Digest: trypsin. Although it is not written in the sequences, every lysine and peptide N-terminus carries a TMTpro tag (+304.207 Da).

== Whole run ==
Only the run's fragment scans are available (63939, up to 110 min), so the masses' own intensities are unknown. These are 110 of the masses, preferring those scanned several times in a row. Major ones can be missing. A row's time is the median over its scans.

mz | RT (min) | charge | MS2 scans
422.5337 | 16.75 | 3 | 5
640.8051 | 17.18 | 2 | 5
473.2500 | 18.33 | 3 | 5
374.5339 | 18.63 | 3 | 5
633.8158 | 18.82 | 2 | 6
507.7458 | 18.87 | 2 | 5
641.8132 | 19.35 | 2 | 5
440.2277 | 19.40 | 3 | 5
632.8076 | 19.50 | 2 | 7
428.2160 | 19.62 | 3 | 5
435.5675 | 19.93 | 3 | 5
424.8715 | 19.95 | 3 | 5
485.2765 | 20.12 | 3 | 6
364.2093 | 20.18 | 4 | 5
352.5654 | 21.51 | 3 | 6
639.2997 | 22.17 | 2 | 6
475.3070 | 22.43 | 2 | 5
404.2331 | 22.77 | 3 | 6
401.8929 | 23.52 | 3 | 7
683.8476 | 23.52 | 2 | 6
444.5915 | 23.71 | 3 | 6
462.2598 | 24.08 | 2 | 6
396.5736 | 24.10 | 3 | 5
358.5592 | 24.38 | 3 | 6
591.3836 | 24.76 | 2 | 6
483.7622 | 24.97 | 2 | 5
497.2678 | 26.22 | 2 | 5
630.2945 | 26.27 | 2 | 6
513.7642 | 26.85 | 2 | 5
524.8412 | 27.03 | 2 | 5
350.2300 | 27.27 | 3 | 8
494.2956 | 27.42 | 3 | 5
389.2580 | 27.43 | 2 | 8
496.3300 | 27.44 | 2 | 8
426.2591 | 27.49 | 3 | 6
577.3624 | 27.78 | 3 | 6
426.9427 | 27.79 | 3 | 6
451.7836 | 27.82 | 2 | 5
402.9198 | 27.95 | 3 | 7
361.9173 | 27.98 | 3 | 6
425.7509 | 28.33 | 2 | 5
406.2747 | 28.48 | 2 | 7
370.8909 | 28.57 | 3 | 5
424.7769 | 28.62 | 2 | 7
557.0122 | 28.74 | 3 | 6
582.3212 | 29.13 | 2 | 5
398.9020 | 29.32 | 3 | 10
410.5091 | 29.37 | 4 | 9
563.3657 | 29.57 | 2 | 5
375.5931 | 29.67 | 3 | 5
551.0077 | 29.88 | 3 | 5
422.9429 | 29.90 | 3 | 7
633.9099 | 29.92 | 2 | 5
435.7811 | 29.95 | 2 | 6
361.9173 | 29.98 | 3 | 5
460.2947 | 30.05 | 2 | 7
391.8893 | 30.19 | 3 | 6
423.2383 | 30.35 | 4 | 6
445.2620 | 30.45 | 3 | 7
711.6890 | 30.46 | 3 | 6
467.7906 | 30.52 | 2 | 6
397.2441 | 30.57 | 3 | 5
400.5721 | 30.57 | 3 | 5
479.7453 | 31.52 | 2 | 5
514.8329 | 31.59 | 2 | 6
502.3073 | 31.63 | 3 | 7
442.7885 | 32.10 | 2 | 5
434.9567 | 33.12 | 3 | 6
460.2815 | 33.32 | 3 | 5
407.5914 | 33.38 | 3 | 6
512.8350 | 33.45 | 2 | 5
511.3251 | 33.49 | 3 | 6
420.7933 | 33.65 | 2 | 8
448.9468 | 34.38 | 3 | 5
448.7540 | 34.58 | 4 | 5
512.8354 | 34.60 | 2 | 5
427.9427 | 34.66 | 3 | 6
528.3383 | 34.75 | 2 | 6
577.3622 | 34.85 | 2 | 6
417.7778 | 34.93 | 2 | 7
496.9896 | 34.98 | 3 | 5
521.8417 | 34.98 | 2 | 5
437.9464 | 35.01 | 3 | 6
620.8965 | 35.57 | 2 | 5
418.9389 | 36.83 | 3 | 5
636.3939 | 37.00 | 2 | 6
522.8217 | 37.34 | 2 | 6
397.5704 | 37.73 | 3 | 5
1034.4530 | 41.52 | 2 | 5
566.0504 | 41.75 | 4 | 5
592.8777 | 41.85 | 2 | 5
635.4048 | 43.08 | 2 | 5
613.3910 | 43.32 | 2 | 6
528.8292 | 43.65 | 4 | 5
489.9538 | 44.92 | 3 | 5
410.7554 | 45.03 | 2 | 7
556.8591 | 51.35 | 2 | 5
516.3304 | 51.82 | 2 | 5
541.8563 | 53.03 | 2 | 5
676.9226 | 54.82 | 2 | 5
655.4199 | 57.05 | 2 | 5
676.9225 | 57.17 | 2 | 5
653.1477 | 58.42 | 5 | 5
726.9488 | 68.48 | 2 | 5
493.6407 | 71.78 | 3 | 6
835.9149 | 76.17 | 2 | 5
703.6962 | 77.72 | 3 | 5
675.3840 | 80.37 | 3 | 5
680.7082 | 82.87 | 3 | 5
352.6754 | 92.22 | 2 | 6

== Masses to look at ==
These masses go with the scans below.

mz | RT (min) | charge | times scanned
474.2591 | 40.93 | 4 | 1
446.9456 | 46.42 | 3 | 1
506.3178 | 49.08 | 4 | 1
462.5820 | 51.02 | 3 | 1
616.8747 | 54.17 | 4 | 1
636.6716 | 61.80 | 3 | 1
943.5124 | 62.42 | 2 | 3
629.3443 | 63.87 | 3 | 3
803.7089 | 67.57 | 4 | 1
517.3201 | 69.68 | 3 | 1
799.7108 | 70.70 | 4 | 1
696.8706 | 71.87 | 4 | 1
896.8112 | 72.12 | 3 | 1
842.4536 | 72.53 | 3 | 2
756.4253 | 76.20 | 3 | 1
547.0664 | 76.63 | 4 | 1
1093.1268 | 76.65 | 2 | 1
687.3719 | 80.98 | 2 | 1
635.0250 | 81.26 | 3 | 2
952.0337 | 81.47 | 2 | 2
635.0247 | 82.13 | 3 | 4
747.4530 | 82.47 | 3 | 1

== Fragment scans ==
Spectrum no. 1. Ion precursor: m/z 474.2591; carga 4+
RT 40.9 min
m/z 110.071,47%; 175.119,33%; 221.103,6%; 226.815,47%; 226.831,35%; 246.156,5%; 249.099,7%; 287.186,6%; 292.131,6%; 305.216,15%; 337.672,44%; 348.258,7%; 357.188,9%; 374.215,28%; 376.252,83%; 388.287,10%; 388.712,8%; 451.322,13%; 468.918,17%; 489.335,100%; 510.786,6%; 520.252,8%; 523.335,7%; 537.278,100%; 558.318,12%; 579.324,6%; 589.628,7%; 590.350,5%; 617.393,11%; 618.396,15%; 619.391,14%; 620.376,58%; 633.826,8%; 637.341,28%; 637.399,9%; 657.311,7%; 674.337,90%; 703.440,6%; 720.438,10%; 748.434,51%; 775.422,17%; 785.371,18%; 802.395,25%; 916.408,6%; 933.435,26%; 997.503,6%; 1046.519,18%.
Peaks accounted for: none
Interpretation: no confident match
Some peaks fit a peptide that may have been co-isolated: AIMQHYQAR, 3+, precursor 474.59. Ions: y(1) 175.119, y(2) 246.156, y(3) 374.215, b(2) 489.335, y(4) 537.278, b(3) 620.376, y(5) 674.337, b(4) 748.434, y(6) 802.395, y(7) 933.435, y(8) 1046.519

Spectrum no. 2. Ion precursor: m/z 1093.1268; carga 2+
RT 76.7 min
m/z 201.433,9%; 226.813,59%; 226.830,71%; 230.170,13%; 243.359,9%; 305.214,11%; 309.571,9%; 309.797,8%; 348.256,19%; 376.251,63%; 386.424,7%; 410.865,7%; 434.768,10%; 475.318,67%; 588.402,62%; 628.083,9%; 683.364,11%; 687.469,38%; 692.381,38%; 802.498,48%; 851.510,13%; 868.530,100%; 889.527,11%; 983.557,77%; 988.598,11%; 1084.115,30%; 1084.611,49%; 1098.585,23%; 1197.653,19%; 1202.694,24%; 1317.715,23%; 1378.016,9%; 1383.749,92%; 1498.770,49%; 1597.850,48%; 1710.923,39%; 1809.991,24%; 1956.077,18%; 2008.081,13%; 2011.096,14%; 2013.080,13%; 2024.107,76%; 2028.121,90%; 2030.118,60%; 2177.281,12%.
Peaks accounted for:
- 868.530: y(4)
- 1383.749: y(9)
- 983.557: y(5)
- 475.318: b(2)
- 376.251: b(1)
- 588.402: b(3)
- 1498.770: y(10)
- 1084.611: precursor-NH3(2+)
- 802.498: b(5)
- 1597.850: y(11)
- 1710.923: y(12)
- 687.469: b(4)
- 692.381: y(9)(2+)
- 1084.115: precursor-H2O(2+)
- 1809.991: y(13)
- 1202.694: b(9)
- 1317.715: b(10)
- 1098.585: y(6)
- 1197.653: y(7)
- 348.256: a(1)
- 851.510: y(4)-NH3
- 889.527: b(6)
- 305.214: cleaved tag
- 988.598: b(7)
Interpretation: AVLVDSVVDDKFNR [0.99]

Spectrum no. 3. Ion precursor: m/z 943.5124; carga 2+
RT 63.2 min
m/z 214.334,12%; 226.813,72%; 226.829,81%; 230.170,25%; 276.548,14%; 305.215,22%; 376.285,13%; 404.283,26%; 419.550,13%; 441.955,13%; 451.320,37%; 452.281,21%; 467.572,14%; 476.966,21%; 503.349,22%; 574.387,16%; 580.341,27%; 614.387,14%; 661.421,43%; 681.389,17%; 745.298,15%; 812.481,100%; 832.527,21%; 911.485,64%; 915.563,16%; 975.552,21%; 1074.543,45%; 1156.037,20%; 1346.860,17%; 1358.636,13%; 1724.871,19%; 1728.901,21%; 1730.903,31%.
Peaks accounted for:
- 812.481: y(4)
- 911.485: b(5)
- 1074.543: b(6)
- 451.320: y(1)
- 580.341: b(2)
- 305.215: cleaved tag
- 452.281: b(1)
- 975.552: y(5)
- 681.389: b(3)
- 614.387: y(2)
Interpretation: FQTTEYPTYK [0.99]

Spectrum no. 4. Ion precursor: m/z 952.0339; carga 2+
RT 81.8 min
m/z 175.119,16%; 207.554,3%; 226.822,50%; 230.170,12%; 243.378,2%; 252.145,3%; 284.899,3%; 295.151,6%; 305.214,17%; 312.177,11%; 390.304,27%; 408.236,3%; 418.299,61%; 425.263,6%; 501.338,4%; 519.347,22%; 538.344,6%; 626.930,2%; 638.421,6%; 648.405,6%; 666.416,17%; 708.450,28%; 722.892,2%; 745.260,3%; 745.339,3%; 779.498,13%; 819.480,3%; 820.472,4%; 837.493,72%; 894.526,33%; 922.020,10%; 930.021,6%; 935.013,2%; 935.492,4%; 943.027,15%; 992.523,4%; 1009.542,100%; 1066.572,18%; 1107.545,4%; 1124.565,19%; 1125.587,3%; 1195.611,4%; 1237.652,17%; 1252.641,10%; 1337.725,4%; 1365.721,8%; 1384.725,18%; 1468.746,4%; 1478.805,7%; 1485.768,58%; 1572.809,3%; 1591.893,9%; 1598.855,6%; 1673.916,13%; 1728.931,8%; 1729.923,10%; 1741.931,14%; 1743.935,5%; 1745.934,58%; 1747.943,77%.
Peaks accounted for:
- 1009.542: y(9)
- 837.493: y(7)
- 418.299: b(1)
- 1485.768: y(13)
- 894.526: b(5)
- 708.450: y(6)
- 390.304: a(1)
- 519.347: b(2)
- 1124.565: y(10)
- 1066.572: b(7)
- 1384.725: y(12)
- 305.214: cleaved tag
- 1237.652: y(11)
- 666.416: b(3)
- 175.119: y(1)
- 943.027: precursor-H2O(2+)
- 779.498: b(4)
- 312.177: y(2)
- 1252.641: b(9)
- 1591.893: b(12)
- 1365.721: b(10)
- 1478.805: b(11)
- 425.263: y(3)
- 638.421: a(3)
- 538.344: y(4)
- 648.405: b(3)-H2O
- 295.151: y(2)-NH3
- 501.338: b(2)-H2O
- 1195.611: b(8)
- 820.472: y(7)-NH3
- 1468.746: y(13)-NH3
- 992.523: y(9)-NH3
- 1337.725: a(10)
- 935.492: y(8)-NH3
- 1107.545: y(10)-NH3
- 408.236: y(3)-NH3
- 819.480: y(7)-H2O
Interpretation: ITFIDGDEGILLHR [0.99]

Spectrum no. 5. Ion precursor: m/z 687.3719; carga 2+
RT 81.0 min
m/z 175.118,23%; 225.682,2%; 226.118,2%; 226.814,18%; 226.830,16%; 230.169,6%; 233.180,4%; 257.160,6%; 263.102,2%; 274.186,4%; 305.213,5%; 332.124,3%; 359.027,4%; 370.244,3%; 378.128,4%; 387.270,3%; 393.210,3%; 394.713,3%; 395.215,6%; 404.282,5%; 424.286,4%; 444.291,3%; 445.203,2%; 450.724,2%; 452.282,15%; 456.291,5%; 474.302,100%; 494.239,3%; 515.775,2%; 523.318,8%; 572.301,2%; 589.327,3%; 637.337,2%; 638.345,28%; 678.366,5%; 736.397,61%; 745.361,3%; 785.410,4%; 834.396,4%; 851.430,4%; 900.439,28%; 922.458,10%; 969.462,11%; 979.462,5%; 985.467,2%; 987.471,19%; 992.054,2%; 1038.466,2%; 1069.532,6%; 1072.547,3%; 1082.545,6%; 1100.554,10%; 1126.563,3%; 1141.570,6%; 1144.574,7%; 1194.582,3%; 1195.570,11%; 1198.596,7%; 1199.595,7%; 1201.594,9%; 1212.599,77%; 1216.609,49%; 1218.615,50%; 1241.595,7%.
Peaks accounted for:
- 474.302: y(4)
- 736.397: y(6)
- 900.439: b(5)
- 638.345: b(3)
- 175.118: y(1)
- 987.471: b(6)
- 452.282: b(1)
- 969.462: b(6)-H2O
- 1100.554: b(7)
- 922.458: y(8)
- 523.318: b(2)
- 257.160: y(2)-NH3
- 1082.545: b(7)-H2O
- 456.291: y(4)-H2O
- 678.366: precursor-H2O(2+)
- 305.213: cleaved tag
- 274.186: y(2)
- 424.286: a(1)
- 851.430: y(7)
- 378.128: internal DFD
- 834.396: y(7)-NH3
- 785.410: b(4)
- 387.270: y(3)
- 370.244: y(3)-NH3
- 589.327: y(5)
- 263.102: internal DF
- 572.301: y(5)-NH3
Interpretation: FADFDSLVR [0.99]

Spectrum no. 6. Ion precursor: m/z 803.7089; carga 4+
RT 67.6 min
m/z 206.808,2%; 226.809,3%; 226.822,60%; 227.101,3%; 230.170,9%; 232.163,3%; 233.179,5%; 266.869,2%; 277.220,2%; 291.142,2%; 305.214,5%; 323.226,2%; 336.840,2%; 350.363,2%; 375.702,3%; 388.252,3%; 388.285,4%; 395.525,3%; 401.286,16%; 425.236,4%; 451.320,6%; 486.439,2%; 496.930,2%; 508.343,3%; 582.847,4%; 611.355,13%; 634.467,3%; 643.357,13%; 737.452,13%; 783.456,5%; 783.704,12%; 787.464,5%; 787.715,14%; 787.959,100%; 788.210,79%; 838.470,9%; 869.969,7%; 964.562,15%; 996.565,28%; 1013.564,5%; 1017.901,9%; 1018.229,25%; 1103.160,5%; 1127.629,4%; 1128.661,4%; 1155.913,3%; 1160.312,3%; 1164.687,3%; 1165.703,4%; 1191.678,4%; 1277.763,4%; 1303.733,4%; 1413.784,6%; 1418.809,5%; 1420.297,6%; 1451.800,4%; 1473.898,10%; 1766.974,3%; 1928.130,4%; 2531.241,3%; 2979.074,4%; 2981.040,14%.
Peaks accounted for:
- 401.286: y(3)
- 643.357: b(6)(2+)
- 737.452: y(10)(2+)
- 1473.898: y(10)
- 869.969: b(10)(2+)
- 305.214: cleaved tag
- 1277.763: y(8)
- 582.847: y(7)(2+)
- 1164.687: y(7)
Interpretation: M[Oxidation]GTNEKPEVQPVISKEDLLR [0.90]

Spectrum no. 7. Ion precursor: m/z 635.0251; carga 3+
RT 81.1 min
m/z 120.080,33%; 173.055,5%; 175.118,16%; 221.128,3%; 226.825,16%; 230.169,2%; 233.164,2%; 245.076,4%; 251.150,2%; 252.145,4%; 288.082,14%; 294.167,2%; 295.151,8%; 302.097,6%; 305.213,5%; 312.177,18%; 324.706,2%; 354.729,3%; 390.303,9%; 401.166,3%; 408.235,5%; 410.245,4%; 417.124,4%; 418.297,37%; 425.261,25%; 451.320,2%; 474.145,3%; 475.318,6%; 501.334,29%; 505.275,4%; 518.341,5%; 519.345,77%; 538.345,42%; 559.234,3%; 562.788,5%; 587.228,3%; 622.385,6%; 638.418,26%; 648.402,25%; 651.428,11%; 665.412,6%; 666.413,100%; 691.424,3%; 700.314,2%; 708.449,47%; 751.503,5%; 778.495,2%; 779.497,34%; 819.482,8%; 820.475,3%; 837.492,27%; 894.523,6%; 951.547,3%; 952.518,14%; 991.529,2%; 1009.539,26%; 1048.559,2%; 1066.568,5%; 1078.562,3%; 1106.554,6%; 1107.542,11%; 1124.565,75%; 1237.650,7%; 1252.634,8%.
The same neutral mass as scan 4, in a different charge state. Shared peaks include scan 4's y(2), y(3), y(4), y(6), y(7), y(9), y(10) and y(11).
Peaks accounted for:
- 666.413: b(3)
- 519.345: b(2)
- 1124.565: y(10)
- 708.449: y(6)
- 538.345: y(4)
- 418.297: b(1)
- 779.497: b(4)
- 120.080: immonium F
- 501.334: b(2)-H2O
- 837.492: y(7)
- 1009.539: y(9)
- 638.418: a(3)
- 425.261: y(3)
- 648.402: b(3)-H2O
- 312.177: y(2)
- 175.118: y(1)
- 952.518: y(8)
- 288.082: internal DGD
- 1107.542: y(10)-NH3
- 651.428: y(5)
- 390.303: a(1)
- 1252.634: b(9)
- 295.151: y(2)-NH3
- 819.482: y(7)-H2O
- 1237.650: y(11)
- 1106.554: y(10)-H2O
- 894.523: b(5)
- 302.097: internal GDE
- 173.055: internal DG
- 751.503: a(4)
- 305.213: cleaved tag
- 1066.568: b(7)
- 562.788: y(10)(2+)
- 408.235: y(3)-NH3
- 410.245: y(7)-H2O(2+)
- 505.275: y(9)(2+)
- 245.076: internal DE
- 417.124: internal DGDE
- 354.729: y(6)(2+)
- 951.547: b(6)
- 401.166: internal IDGD
- 691.424: y(6)-NH3
- 294.167: y(2)-H2O
- 251.150: internal LH
- 1048.559: b(7)-H2O
- 991.529: y(9)-H2O
Interpretation: ITFIDGDEGILLHR [0.99]

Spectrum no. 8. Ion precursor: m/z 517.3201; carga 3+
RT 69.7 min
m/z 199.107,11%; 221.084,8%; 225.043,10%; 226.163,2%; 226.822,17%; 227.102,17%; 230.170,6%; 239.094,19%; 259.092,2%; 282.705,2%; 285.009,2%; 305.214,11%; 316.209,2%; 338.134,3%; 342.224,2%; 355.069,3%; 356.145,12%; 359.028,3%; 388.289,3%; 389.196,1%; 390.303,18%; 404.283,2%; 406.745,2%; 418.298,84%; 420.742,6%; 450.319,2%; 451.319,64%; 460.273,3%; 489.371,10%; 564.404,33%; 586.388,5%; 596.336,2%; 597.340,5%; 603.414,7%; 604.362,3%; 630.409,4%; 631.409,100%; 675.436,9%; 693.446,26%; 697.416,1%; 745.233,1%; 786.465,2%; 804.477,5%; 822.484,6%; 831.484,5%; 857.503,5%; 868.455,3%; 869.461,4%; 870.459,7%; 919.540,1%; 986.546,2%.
Peaks accounted for:
- 631.409: b(3)
- 418.298: b(1)
- 451.319: y(1)
- 564.404: y(2)
- 693.446: y(3)
- 390.303: a(1)
- 227.102: internal PE
- 356.145: internal PEE
- 199.107: internal PE-CO
- 305.214: cleaved tag
- 489.371: a(2)
- 675.436: y(3)-H2O
- 603.414: a(3)
- 822.484: y(4)
- 804.477: y(4)-H2O
- 857.503: b(5)
- 460.273: y(5)(2+)
- 338.134: internal PEE-H2O
- 986.546: b(6)
- 259.092: internal EE
- 282.705: y(2)(2+)
- 226.163: y(1)(2+)
- 919.540: y(5)
Interpretation: LVNPEELK [0.99]

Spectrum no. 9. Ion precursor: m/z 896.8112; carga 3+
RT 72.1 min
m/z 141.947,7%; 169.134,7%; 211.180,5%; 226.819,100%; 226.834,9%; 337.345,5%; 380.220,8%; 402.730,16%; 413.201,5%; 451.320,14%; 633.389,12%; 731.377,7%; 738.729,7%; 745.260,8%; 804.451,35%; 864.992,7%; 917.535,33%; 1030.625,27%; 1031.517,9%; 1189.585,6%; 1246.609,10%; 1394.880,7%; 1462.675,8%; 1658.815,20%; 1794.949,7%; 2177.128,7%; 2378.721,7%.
Peaks accounted for:
- 804.451: b(6)
- 917.535: b(7)
- 1030.625: b(8)
- 1658.815: y(17)
- 633.389: b(4)
- 1246.609: y(13)
- 1031.517: y(10)
- 1462.675: y(15)
- 731.377: y(6)
- 1189.585: y(12)
- 413.201: internal PVSE
Interpretation: ASGINGILPVSEGGTGSGVTLNNNR [0.90]

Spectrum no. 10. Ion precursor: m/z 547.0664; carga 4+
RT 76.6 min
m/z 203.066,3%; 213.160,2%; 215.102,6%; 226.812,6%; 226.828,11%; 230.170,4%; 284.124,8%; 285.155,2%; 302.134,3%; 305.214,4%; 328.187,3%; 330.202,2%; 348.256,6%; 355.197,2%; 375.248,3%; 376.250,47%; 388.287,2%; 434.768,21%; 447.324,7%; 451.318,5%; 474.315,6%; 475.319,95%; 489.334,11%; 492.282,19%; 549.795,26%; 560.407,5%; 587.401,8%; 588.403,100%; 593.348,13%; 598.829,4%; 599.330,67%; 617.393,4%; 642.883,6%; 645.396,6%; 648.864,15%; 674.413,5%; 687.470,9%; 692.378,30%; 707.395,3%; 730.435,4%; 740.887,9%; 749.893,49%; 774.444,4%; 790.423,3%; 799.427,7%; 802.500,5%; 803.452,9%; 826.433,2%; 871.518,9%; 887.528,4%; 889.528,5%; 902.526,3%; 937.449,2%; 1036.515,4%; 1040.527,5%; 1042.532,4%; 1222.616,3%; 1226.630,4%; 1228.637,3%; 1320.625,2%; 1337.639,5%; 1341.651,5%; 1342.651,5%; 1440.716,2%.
Same neutral mass as scan 2, in a different charge state and at about the same time. Recurring here: that scan's b(1), b(2), b(3), b(4), b(5), b(6) and y(9)(2+).
Peaks accounted for:
- 588.403: b(3)
- 475.319: b(2)
- 599.330: y(7)(2+)
- 749.893: y(10)(2+)
- 376.250: b(1)
- 692.378: y(9)(2+)
- 549.795: y(6)(2+)
- 434.768: y(4)(2+)
- 492.282: y(5)(2+)
- 648.864: y(8)(2+)
- 687.470: b(4)
- 871.518: b(6)-H2O
- 740.887: y(10)-H2O(2+)
- 284.124: internal VDS-H2O
- 799.427: y(11)(2+)
- 447.324: a(2)
- 348.256: a(1)
- 215.102: internal VD
- 802.500: b(5)
- 889.528: b(6)
- 560.407: a(3)
- 305.214: cleaved tag
- 790.423: y(11)-H2O(2+)
- 302.134: internal VDS
- 203.066: internal DS
- 328.187: internal LVD
- 213.160: internal VL
Interpretation: AVLVDSVVDDKFNR [0.99]
Likely co-fragmented peptide: ALQGEVVGQILEGHK, 4+, precursor 547.33. Ions: y(1) 451.318, b(2) 489.334, b(3) 617.393, y(3) 645.396, b(4) 674.413, y(4) 774.444, b(5) 803.452, y(5) 887.528, b(6) 902.526

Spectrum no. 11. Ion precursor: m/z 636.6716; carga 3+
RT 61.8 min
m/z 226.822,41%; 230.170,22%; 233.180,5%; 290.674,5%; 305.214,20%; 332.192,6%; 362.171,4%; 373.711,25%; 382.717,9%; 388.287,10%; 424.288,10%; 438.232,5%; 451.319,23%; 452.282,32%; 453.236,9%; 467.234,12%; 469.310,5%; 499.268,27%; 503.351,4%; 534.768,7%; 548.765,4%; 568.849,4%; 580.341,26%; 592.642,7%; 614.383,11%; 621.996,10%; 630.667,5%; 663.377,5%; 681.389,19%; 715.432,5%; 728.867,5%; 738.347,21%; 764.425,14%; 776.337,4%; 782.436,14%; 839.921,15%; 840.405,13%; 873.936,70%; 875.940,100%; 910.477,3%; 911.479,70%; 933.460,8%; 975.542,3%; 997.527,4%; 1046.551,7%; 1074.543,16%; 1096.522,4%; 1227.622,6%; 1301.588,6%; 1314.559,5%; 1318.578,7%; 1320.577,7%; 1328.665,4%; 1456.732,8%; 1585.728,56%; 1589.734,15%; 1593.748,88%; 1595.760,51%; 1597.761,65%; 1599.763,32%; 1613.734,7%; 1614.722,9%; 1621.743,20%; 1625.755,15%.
Against scan 3, the neutral mass is about 21.98 Da heavier. Recurring here: scan 3's b(1), b(2), b(3), y(1), y(2) and y(5). Shifted by that mass: scan 3's b(5) to 933.460, b(6) to 1096.522.
Peaks accounted for:
- 452.282: b(1)
- 580.341: b(2)
- 451.319: y(1)
- 305.214: cleaved tag
- 681.389: b(3)
- 764.425: b(4)-H2O
- 782.436: b(4)
- 614.383: y(2)
- 424.288: a(1)
- 1456.732: y(9)
- 933.460: b(5)
- 1227.622: y(7)
- 663.377: b(3)-H2O
- 715.432: y(3)
- 630.667: precursor-H2O(3+)
- 728.867: y(9)(2+)
- 1096.522: b(6)
- 1328.665: y(8)
- 975.542: y(5)
Interpretation: FQTTEYPTYK with a sodium ion in place of a proton (+21.982 Da) (unlocalised) [0.90]

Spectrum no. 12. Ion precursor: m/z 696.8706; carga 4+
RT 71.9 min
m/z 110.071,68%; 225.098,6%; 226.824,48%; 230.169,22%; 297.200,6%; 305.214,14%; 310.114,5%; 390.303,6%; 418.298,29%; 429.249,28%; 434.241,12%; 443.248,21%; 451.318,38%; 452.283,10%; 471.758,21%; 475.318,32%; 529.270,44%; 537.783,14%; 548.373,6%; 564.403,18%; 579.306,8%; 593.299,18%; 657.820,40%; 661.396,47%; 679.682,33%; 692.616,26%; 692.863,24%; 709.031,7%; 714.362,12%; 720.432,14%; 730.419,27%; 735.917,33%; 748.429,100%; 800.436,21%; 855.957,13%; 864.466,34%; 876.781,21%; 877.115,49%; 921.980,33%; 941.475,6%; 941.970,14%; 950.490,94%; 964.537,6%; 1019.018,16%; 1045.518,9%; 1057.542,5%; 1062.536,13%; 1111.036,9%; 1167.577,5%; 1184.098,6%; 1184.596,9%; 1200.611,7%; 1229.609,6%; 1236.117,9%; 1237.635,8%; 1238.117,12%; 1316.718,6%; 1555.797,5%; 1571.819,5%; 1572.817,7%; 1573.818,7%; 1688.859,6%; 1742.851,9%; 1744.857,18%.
Peaks accounted for:
- 748.429: b(4)
- 950.490: y(13)(2+)
- 110.071: immonium H
- 661.396: b(3)
- 529.270: b(7)(2+)
- 657.820: b(9)(2+)
- 451.318: y(1)
- 864.466: y(11)(2+)
- 735.917: y(9)(2+)
- 921.980: y(12)(2+)
- 679.682: y(14)(3+)
- 475.318: b(2)
- 418.298: b(1)
- 730.419: b(4)-H2O
- 692.616: precursor-NH3(4+)
- 692.863: precursor-NH3(4+)+i
- 800.436: y(10)(2+)
- 443.248: b(5)(2+)
- 471.758: b(6)(2+)
- 564.403: y(2)
- 593.299: b(8)(2+)
- 1019.018: y(14)(2+)
- 941.970: y(13)-NH3(2+)
- 305.214: cleaved tag
- 720.432: a(4)
- 1062.536: y(15)(2+)
- 855.957: y(11)-NH3(2+)
- 434.241: b(5)-H2O(2+)
- 714.362: b(10)(2+)
- 1111.036: b(16)(2+)
- 1045.518: b(15)(2+)
- 390.303: a(1)
- 225.098: internal SH
- 1167.577: b(17)(2+)
- 310.114: internal HGD
- 1057.542: b(7)
Interpretation: LGWSHGDQEIFTREEMIK [0.99]

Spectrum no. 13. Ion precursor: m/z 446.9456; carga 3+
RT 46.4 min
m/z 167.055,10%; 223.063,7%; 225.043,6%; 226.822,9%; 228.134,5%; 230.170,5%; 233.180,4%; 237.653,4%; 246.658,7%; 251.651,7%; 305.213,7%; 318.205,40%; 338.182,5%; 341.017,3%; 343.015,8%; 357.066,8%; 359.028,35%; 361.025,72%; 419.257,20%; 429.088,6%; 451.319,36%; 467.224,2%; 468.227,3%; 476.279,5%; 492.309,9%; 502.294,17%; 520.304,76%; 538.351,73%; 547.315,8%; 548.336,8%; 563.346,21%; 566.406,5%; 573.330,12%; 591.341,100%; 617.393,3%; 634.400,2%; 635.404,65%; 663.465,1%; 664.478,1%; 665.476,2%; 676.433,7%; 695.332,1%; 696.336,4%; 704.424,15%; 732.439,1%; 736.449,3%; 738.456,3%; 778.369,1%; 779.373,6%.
Peaks accounted for:
- 591.341: b(3)
- 520.304: b(2)
- 538.351: y(2)
- 635.404: y(3)
- 318.205: y(3)(2+)
- 451.319: y(1)
- 563.346: a(3)
- 419.257: b(1)
- 502.294: b(2)-H2O
- 704.424: b(4)
- 573.330: b(3)-H2O
- 492.309: a(2)
- 305.213: cleaved tag
- 676.433: a(4)
- 617.393: y(3)-H2O
Interpretation: NTAIPSK [0.99]

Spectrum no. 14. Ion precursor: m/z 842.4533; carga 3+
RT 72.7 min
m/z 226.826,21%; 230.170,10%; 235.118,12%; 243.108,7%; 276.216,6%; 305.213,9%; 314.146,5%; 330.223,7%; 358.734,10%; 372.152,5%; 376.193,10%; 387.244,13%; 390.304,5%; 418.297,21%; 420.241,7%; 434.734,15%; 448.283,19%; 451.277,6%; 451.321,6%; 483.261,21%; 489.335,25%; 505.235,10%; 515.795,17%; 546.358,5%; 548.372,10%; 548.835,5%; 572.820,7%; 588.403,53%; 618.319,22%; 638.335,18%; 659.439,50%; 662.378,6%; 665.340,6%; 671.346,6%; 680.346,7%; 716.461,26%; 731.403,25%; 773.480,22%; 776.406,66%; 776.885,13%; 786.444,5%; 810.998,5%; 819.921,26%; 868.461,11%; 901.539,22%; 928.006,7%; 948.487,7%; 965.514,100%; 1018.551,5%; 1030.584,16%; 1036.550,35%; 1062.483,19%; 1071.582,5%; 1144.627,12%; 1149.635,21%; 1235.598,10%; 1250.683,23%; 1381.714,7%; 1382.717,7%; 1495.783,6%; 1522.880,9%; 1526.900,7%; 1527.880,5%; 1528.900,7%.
Peaks accounted for:
- 965.514: y(8)
- 588.403: b(3)
- 659.439: b(4)
- 1036.550: y(9)
- 716.461: b(5)
- 731.403: y(6)
- 489.335: b(2)
- 1250.683: y(11)
- 901.539: b(7)
- 618.319: y(5)
- 773.480: b(6)
- 418.297: b(1)
- 1149.635: y(10)
- 483.261: y(8)(2+)
- 1030.584: b(8)
- 434.734: y(7)(2+)
- 1144.627: b(9)
- 235.118: internal PH
- 868.461: y(7)
- 505.235: y(4)
- 376.193: y(3)
- 305.213: cleaved tag
- 948.487: y(8)-NH3
- 1382.717: y(12)+i
- 1381.714: y(12)
- 243.108: internal GGQ
- 314.146: internal AGGQ
- 390.304: a(1)
- 372.152: internal QEN
Interpretation: IAVAGGQENMTLAPHLLENSR [0.99]

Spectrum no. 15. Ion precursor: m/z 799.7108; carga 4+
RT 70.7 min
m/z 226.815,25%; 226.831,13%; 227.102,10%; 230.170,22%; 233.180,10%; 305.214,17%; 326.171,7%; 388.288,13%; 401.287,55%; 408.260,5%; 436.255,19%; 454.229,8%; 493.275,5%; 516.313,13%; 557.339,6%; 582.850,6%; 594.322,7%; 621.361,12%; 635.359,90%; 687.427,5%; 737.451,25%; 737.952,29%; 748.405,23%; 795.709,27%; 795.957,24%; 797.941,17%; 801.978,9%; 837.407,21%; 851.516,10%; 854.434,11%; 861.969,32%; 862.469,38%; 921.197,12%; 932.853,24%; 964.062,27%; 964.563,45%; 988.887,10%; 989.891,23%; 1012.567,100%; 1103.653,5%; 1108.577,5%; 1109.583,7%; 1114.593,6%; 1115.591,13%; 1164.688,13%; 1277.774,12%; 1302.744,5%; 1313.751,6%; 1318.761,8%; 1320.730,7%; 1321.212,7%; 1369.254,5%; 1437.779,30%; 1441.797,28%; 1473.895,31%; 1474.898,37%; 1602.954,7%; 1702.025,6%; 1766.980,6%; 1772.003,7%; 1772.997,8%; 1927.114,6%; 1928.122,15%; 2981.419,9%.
Against scan 6, the neutral mass is about 15.99 Da lighter. The peaks in common include that scan's y(3), y(7), y(7)(2+), y(8), y(10) and y(10)(2+). Moved by the same mass, divided by the ion's charge: that scan's b(6)(2+) to 635.359, b(10)(2+) to 861.969.
Peaks accounted for:
- 635.359: b(6)(2+)
- 401.287: y(3)
- 964.563: y(14)(2+)+i
- 862.469: b(10)(2+)+i
- 1474.898: y(10)+i
- 861.969: b(10)(2+)
- 1473.895: y(10)
- 737.952: y(10)(2+)+i
- 964.062: y(14)(2+)
- 737.451: y(10)(2+)
- 748.405: b(8)(2+)
- 837.407: b(5)
- 436.255: b(1)
- 797.941: b(9)(2+)
- 305.214: cleaved tag
- 1164.688: y(7)
- 516.313: y(4)
- 1277.774: y(8)
- 454.229: internal PEVQ
- 594.322: b(3)
- 326.171: internal PEV
- 1927.114: y(14)
- 582.850: y(7)(2+)
- 493.275: b(2)
- 408.260: a(1)
Interpretation: MGTNEKPEVQPVISKEDLLR [0.99]

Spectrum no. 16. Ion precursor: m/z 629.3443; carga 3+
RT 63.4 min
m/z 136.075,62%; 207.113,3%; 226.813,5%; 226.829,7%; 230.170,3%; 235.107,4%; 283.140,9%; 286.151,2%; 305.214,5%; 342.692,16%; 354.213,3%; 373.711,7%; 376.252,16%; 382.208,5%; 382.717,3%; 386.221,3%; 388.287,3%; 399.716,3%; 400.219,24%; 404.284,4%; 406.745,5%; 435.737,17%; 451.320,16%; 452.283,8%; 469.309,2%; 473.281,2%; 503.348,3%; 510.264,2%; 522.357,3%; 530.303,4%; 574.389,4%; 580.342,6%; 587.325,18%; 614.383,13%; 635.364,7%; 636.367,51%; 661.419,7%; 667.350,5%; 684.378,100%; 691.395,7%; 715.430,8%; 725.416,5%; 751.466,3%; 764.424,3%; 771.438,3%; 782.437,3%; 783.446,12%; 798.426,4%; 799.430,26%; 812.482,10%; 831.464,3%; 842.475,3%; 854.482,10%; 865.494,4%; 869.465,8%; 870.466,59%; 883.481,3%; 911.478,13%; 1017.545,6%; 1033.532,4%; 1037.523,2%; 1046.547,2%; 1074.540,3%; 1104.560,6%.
The same neutral mass as scan 3, at another charge and at about the same time. The peaks in common include scan 3's b(1), b(2), b(5), b(6), y(1), y(2) and y(4).
Peaks accounted for:
- 136.075: immonium Y
- 451.320: y(1)
- 911.478: b(5)
- 614.383: y(2)
- 812.482: y(4)
- 715.430: y(3)
- 452.283: b(1)
- 580.342: b(2)
- 305.214: cleaved tag
- 406.745: y(4)(2+)
- 782.437: b(4)
- 883.481: a(5)
- 764.424: b(4)-H2O
- 1074.540: b(6)
- 1046.547: a(6)
Interpretation: FQTTEYPTYK [0.99]

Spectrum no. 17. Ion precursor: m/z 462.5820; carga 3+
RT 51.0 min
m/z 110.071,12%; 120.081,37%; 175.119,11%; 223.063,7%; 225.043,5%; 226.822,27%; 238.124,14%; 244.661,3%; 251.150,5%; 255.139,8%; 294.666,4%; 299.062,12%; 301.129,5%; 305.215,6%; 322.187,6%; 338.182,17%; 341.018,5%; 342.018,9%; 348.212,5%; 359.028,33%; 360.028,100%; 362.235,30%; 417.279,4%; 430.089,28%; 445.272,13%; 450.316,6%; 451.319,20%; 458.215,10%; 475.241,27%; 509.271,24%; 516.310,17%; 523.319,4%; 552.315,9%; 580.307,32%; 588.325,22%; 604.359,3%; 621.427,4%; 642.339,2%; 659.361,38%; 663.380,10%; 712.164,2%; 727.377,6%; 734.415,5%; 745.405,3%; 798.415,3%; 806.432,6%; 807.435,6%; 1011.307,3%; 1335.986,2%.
Peaks accounted for:
- 659.361: y(5)
- 120.081: immonium F
- 580.307: b(3)
- 362.235: b(1)
- 475.241: y(3)
- 509.271: b(2)
- 588.325: y(4)
- 516.310: b(3)-CH4SO
- 338.182: y(2)
- 238.124: y(3)(2+)
- 445.272: b(2)-CH4SO
- 110.071: immonium H
- 175.119: y(1)
- 663.380: b(4)-CH4SO
- 458.215: y(3)-NH3
- 552.315: a(3)
- 322.187: internal ALH
- 727.377: b(4)
- 305.215: cleaved tag
- 806.432: y(6)
- 251.150: internal LH
- 734.415: b(5)-CH4SO
- 301.129: internal HY
- 294.666: y(4)(2+)
- 798.415: b(5)
- 642.339: y(5)-NH3
Interpretation: GM[Oxidation]AFALHYR [0.99]

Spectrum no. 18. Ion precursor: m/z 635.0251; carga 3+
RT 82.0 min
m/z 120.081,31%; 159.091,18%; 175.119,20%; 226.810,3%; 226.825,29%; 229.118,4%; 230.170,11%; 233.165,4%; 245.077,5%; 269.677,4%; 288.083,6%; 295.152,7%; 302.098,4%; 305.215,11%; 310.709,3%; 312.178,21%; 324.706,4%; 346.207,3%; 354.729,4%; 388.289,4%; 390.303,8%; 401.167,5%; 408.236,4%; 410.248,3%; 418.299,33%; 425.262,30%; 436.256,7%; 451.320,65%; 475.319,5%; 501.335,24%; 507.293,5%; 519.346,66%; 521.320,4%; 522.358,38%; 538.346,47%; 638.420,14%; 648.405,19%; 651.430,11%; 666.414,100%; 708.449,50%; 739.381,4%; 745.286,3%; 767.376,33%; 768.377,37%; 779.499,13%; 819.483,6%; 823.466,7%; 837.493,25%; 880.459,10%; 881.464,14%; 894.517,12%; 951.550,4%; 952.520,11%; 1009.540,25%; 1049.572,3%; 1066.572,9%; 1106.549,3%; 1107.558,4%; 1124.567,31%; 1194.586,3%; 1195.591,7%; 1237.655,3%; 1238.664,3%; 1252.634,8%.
Same precursor as scan 7. The peaks in common include scan 7's y(5), y(6), y(6)(2+), y(7), y(8), y(9), y(10) and y(11).
Peaks accounted for:
- 666.414: b(3)
- 519.346: b(2)
- 708.449: y(6)
- 538.346: y(4)
- 418.299: b(1)
- 120.081: immonium F
- 1124.567: y(10)
- 425.262: y(3)
- 1009.540: y(9)
- 837.493: y(7)
- 501.335: b(2)-H2O
- 312.178: y(2)
- 175.119: y(1)
- 648.405: b(3)-H2O
- 638.420: a(3)
- 779.499: b(4)
- 894.517: b(5)
- 952.520: y(8)
- 305.215: cleaved tag
- 651.430: y(5)
- 1066.572: b(7)
- 390.303: a(1)
- 1252.634: b(9)
- 295.152: y(2)-NH3
- 819.483: y(7)-H2O
- 288.083: internal DGD
- 401.167: internal IDGD
- 245.077: internal DE
- 269.677: y(4)(2+)
- 229.118: internal ID
- 951.550: b(6)
- 302.098: internal GDE
- 1107.558: y(10)-H2O+i
- 521.320: y(4)-NH3
- 408.236: y(3)-NH3
- 354.729: y(6)(2+)
- 410.248: y(7)-H2O(2+)
- 1106.549: y(10)-H2O
- 1238.664: y(11)+i
- 1237.655: y(11)
Interpretation: ITFIDGDEGILLHR [0.99]

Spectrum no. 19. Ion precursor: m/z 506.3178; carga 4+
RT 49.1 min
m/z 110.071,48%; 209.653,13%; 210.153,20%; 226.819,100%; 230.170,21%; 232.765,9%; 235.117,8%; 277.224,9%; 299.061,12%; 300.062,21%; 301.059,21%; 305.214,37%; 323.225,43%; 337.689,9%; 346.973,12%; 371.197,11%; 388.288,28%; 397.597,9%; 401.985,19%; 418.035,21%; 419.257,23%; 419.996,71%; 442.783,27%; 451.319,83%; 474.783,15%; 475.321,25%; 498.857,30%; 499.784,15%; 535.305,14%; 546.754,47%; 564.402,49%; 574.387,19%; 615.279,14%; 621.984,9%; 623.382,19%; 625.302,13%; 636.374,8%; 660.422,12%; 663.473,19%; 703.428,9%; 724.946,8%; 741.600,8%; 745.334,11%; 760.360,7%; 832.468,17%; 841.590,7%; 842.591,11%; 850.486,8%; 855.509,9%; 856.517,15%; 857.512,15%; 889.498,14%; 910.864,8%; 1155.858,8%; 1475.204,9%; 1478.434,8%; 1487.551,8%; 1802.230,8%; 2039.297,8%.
Peaks accounted for:
- 451.319: y(1)
- 564.402: y(2)
- 110.071: immonium H
- 305.214: cleaved tag
- 498.857: y(3)(2+)
- 475.321: b(2)
- 574.387: b(3)
- 832.468: b(5)
- 889.498: b(6)
- 660.422: y(6)(2+)
- 397.597: y(5)(3+)
- 703.428: b(4)
- 724.946: y(7)(2+)
Interpretation: GIVEEGHKIK [0.99]

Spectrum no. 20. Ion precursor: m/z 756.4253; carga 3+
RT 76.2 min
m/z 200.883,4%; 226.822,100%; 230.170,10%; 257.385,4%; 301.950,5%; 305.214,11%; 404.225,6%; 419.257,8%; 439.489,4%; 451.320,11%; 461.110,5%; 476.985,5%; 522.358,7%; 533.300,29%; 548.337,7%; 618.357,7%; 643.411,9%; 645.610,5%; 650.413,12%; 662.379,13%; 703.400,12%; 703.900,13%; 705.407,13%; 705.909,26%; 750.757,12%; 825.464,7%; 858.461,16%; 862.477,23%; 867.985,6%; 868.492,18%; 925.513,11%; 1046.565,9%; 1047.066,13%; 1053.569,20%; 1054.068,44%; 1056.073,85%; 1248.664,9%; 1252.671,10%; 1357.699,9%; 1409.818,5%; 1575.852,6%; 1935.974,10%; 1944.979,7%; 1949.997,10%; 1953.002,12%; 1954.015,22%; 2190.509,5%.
Peaks accounted for:
- 533.300: b(2)
- 862.477: y(8)
- 858.461: b(5)
- 705.407: y(10)(2+)
- 703.900: b(7)(2+)+i
- 750.757: precursor-NH3(3+)
- 703.400: b(7)(2+)
- 305.214: cleaved tag
- 419.257: b(1)
- 618.357: y(6)
- 825.464: b(9)(2+)
- 404.225: y(4)
- 867.985: y(13)(2+)
- 1409.818: y(10)
Interpretation: NNPIDKDLMTLTAGR [0.95]

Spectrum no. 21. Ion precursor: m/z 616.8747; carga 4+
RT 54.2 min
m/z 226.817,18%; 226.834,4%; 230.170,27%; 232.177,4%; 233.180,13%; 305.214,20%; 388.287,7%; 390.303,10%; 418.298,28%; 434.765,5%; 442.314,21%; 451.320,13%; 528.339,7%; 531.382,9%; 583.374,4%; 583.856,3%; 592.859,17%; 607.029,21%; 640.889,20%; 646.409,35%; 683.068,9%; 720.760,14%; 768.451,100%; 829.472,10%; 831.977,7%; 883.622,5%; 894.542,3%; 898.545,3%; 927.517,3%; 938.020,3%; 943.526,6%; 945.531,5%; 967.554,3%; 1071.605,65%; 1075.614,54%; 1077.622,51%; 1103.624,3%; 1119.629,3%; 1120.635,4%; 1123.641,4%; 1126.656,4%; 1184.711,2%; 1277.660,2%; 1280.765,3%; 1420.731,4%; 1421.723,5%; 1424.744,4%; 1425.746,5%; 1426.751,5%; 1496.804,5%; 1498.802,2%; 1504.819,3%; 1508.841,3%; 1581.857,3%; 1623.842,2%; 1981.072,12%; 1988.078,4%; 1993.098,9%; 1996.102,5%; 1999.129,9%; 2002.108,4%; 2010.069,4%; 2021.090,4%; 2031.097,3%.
Peaks accounted for:
- 646.409: b(3)
- 418.298: b(1)
- 607.029: y(8)(3+)
- 442.314: y(2)(2+)
- 305.214: cleaved tag
- 640.889: b(6)(2+)
- 592.859: y(5)(2+)
- 451.320: y(1)
- 390.303: a(1)
- 683.068: y(10)(3+)
- 531.382: b(2)
- 528.339: y(4)(2+)
- 883.622: y(2)
- 583.374: b(5)(2+)
- 583.856: y(5)-H2O(2+)
- 967.554: y(9)(2+)
- 1280.765: b(6)
- 1581.857: b(9)
- 1184.711: y(5)
Interpretation: ILDSKDEGDKK [0.99]

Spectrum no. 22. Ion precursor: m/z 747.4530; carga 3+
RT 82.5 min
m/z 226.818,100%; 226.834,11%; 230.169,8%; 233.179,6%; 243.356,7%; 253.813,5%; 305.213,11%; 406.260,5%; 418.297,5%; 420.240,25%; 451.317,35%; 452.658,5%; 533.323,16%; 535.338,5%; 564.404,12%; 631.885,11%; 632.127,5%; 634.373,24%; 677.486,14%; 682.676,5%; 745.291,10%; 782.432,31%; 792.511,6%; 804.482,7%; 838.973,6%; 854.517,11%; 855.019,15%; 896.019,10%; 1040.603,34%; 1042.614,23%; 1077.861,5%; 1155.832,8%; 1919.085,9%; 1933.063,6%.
Peaks accounted for:
- 451.317: y(1)
- 782.432: b(8)(2+)
- 420.240: b(1)
- 533.323: b(2)
- 855.019: y(9)(2+)+i
- 677.486: y(3)
- 564.404: y(2)
- 631.885: b(6)(2+)
- 854.517: y(9)(2+)
- 305.213: cleaved tag
- 792.511: y(4)
- 838.973: b(9)(2+)
Interpretation: DIPKEAWDIIK [0.99]

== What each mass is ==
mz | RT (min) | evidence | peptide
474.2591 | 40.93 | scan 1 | unlabelled
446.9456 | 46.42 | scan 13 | NTAIPSK
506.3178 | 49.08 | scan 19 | GIVEEGHKIK
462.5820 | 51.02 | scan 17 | GM[Oxidation]AFALHYR
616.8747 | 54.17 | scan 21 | ILDSKDEGDKK
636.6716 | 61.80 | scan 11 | FQTTEYPTYK with a sodium ion in place of a proton (+21.982 Da); the site is not settled
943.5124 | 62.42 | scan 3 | FQTTEYPTYK
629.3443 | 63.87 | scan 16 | FQTTEYPTYK
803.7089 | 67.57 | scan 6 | M[Oxidation]GTNEKPEVQPVISKEDLLR
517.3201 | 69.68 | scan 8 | LVNPEELK
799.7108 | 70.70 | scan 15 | MGTNEKPEVQPVISKEDLLR
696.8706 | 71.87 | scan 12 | LGWSHGDQEIFTREEMIK
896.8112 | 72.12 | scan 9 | ASGINGILPVSEGGTGSGVTLNNNR
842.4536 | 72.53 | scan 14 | IAVAGGQENMTLAPHLLENSR
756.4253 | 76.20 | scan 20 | NNPIDKDLMTLTAGR
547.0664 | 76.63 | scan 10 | AVLVDSVVDDKFNR
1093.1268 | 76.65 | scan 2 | AVLVDSVVDDKFNR
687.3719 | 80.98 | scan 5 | FADFDSLVR
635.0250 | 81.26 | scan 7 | ITFIDGDEGILLHR
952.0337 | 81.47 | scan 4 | ITFIDGDEGILLHR
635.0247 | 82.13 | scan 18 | ITFIDGDEGILLHR
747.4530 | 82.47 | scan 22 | DIPKEAWDIIK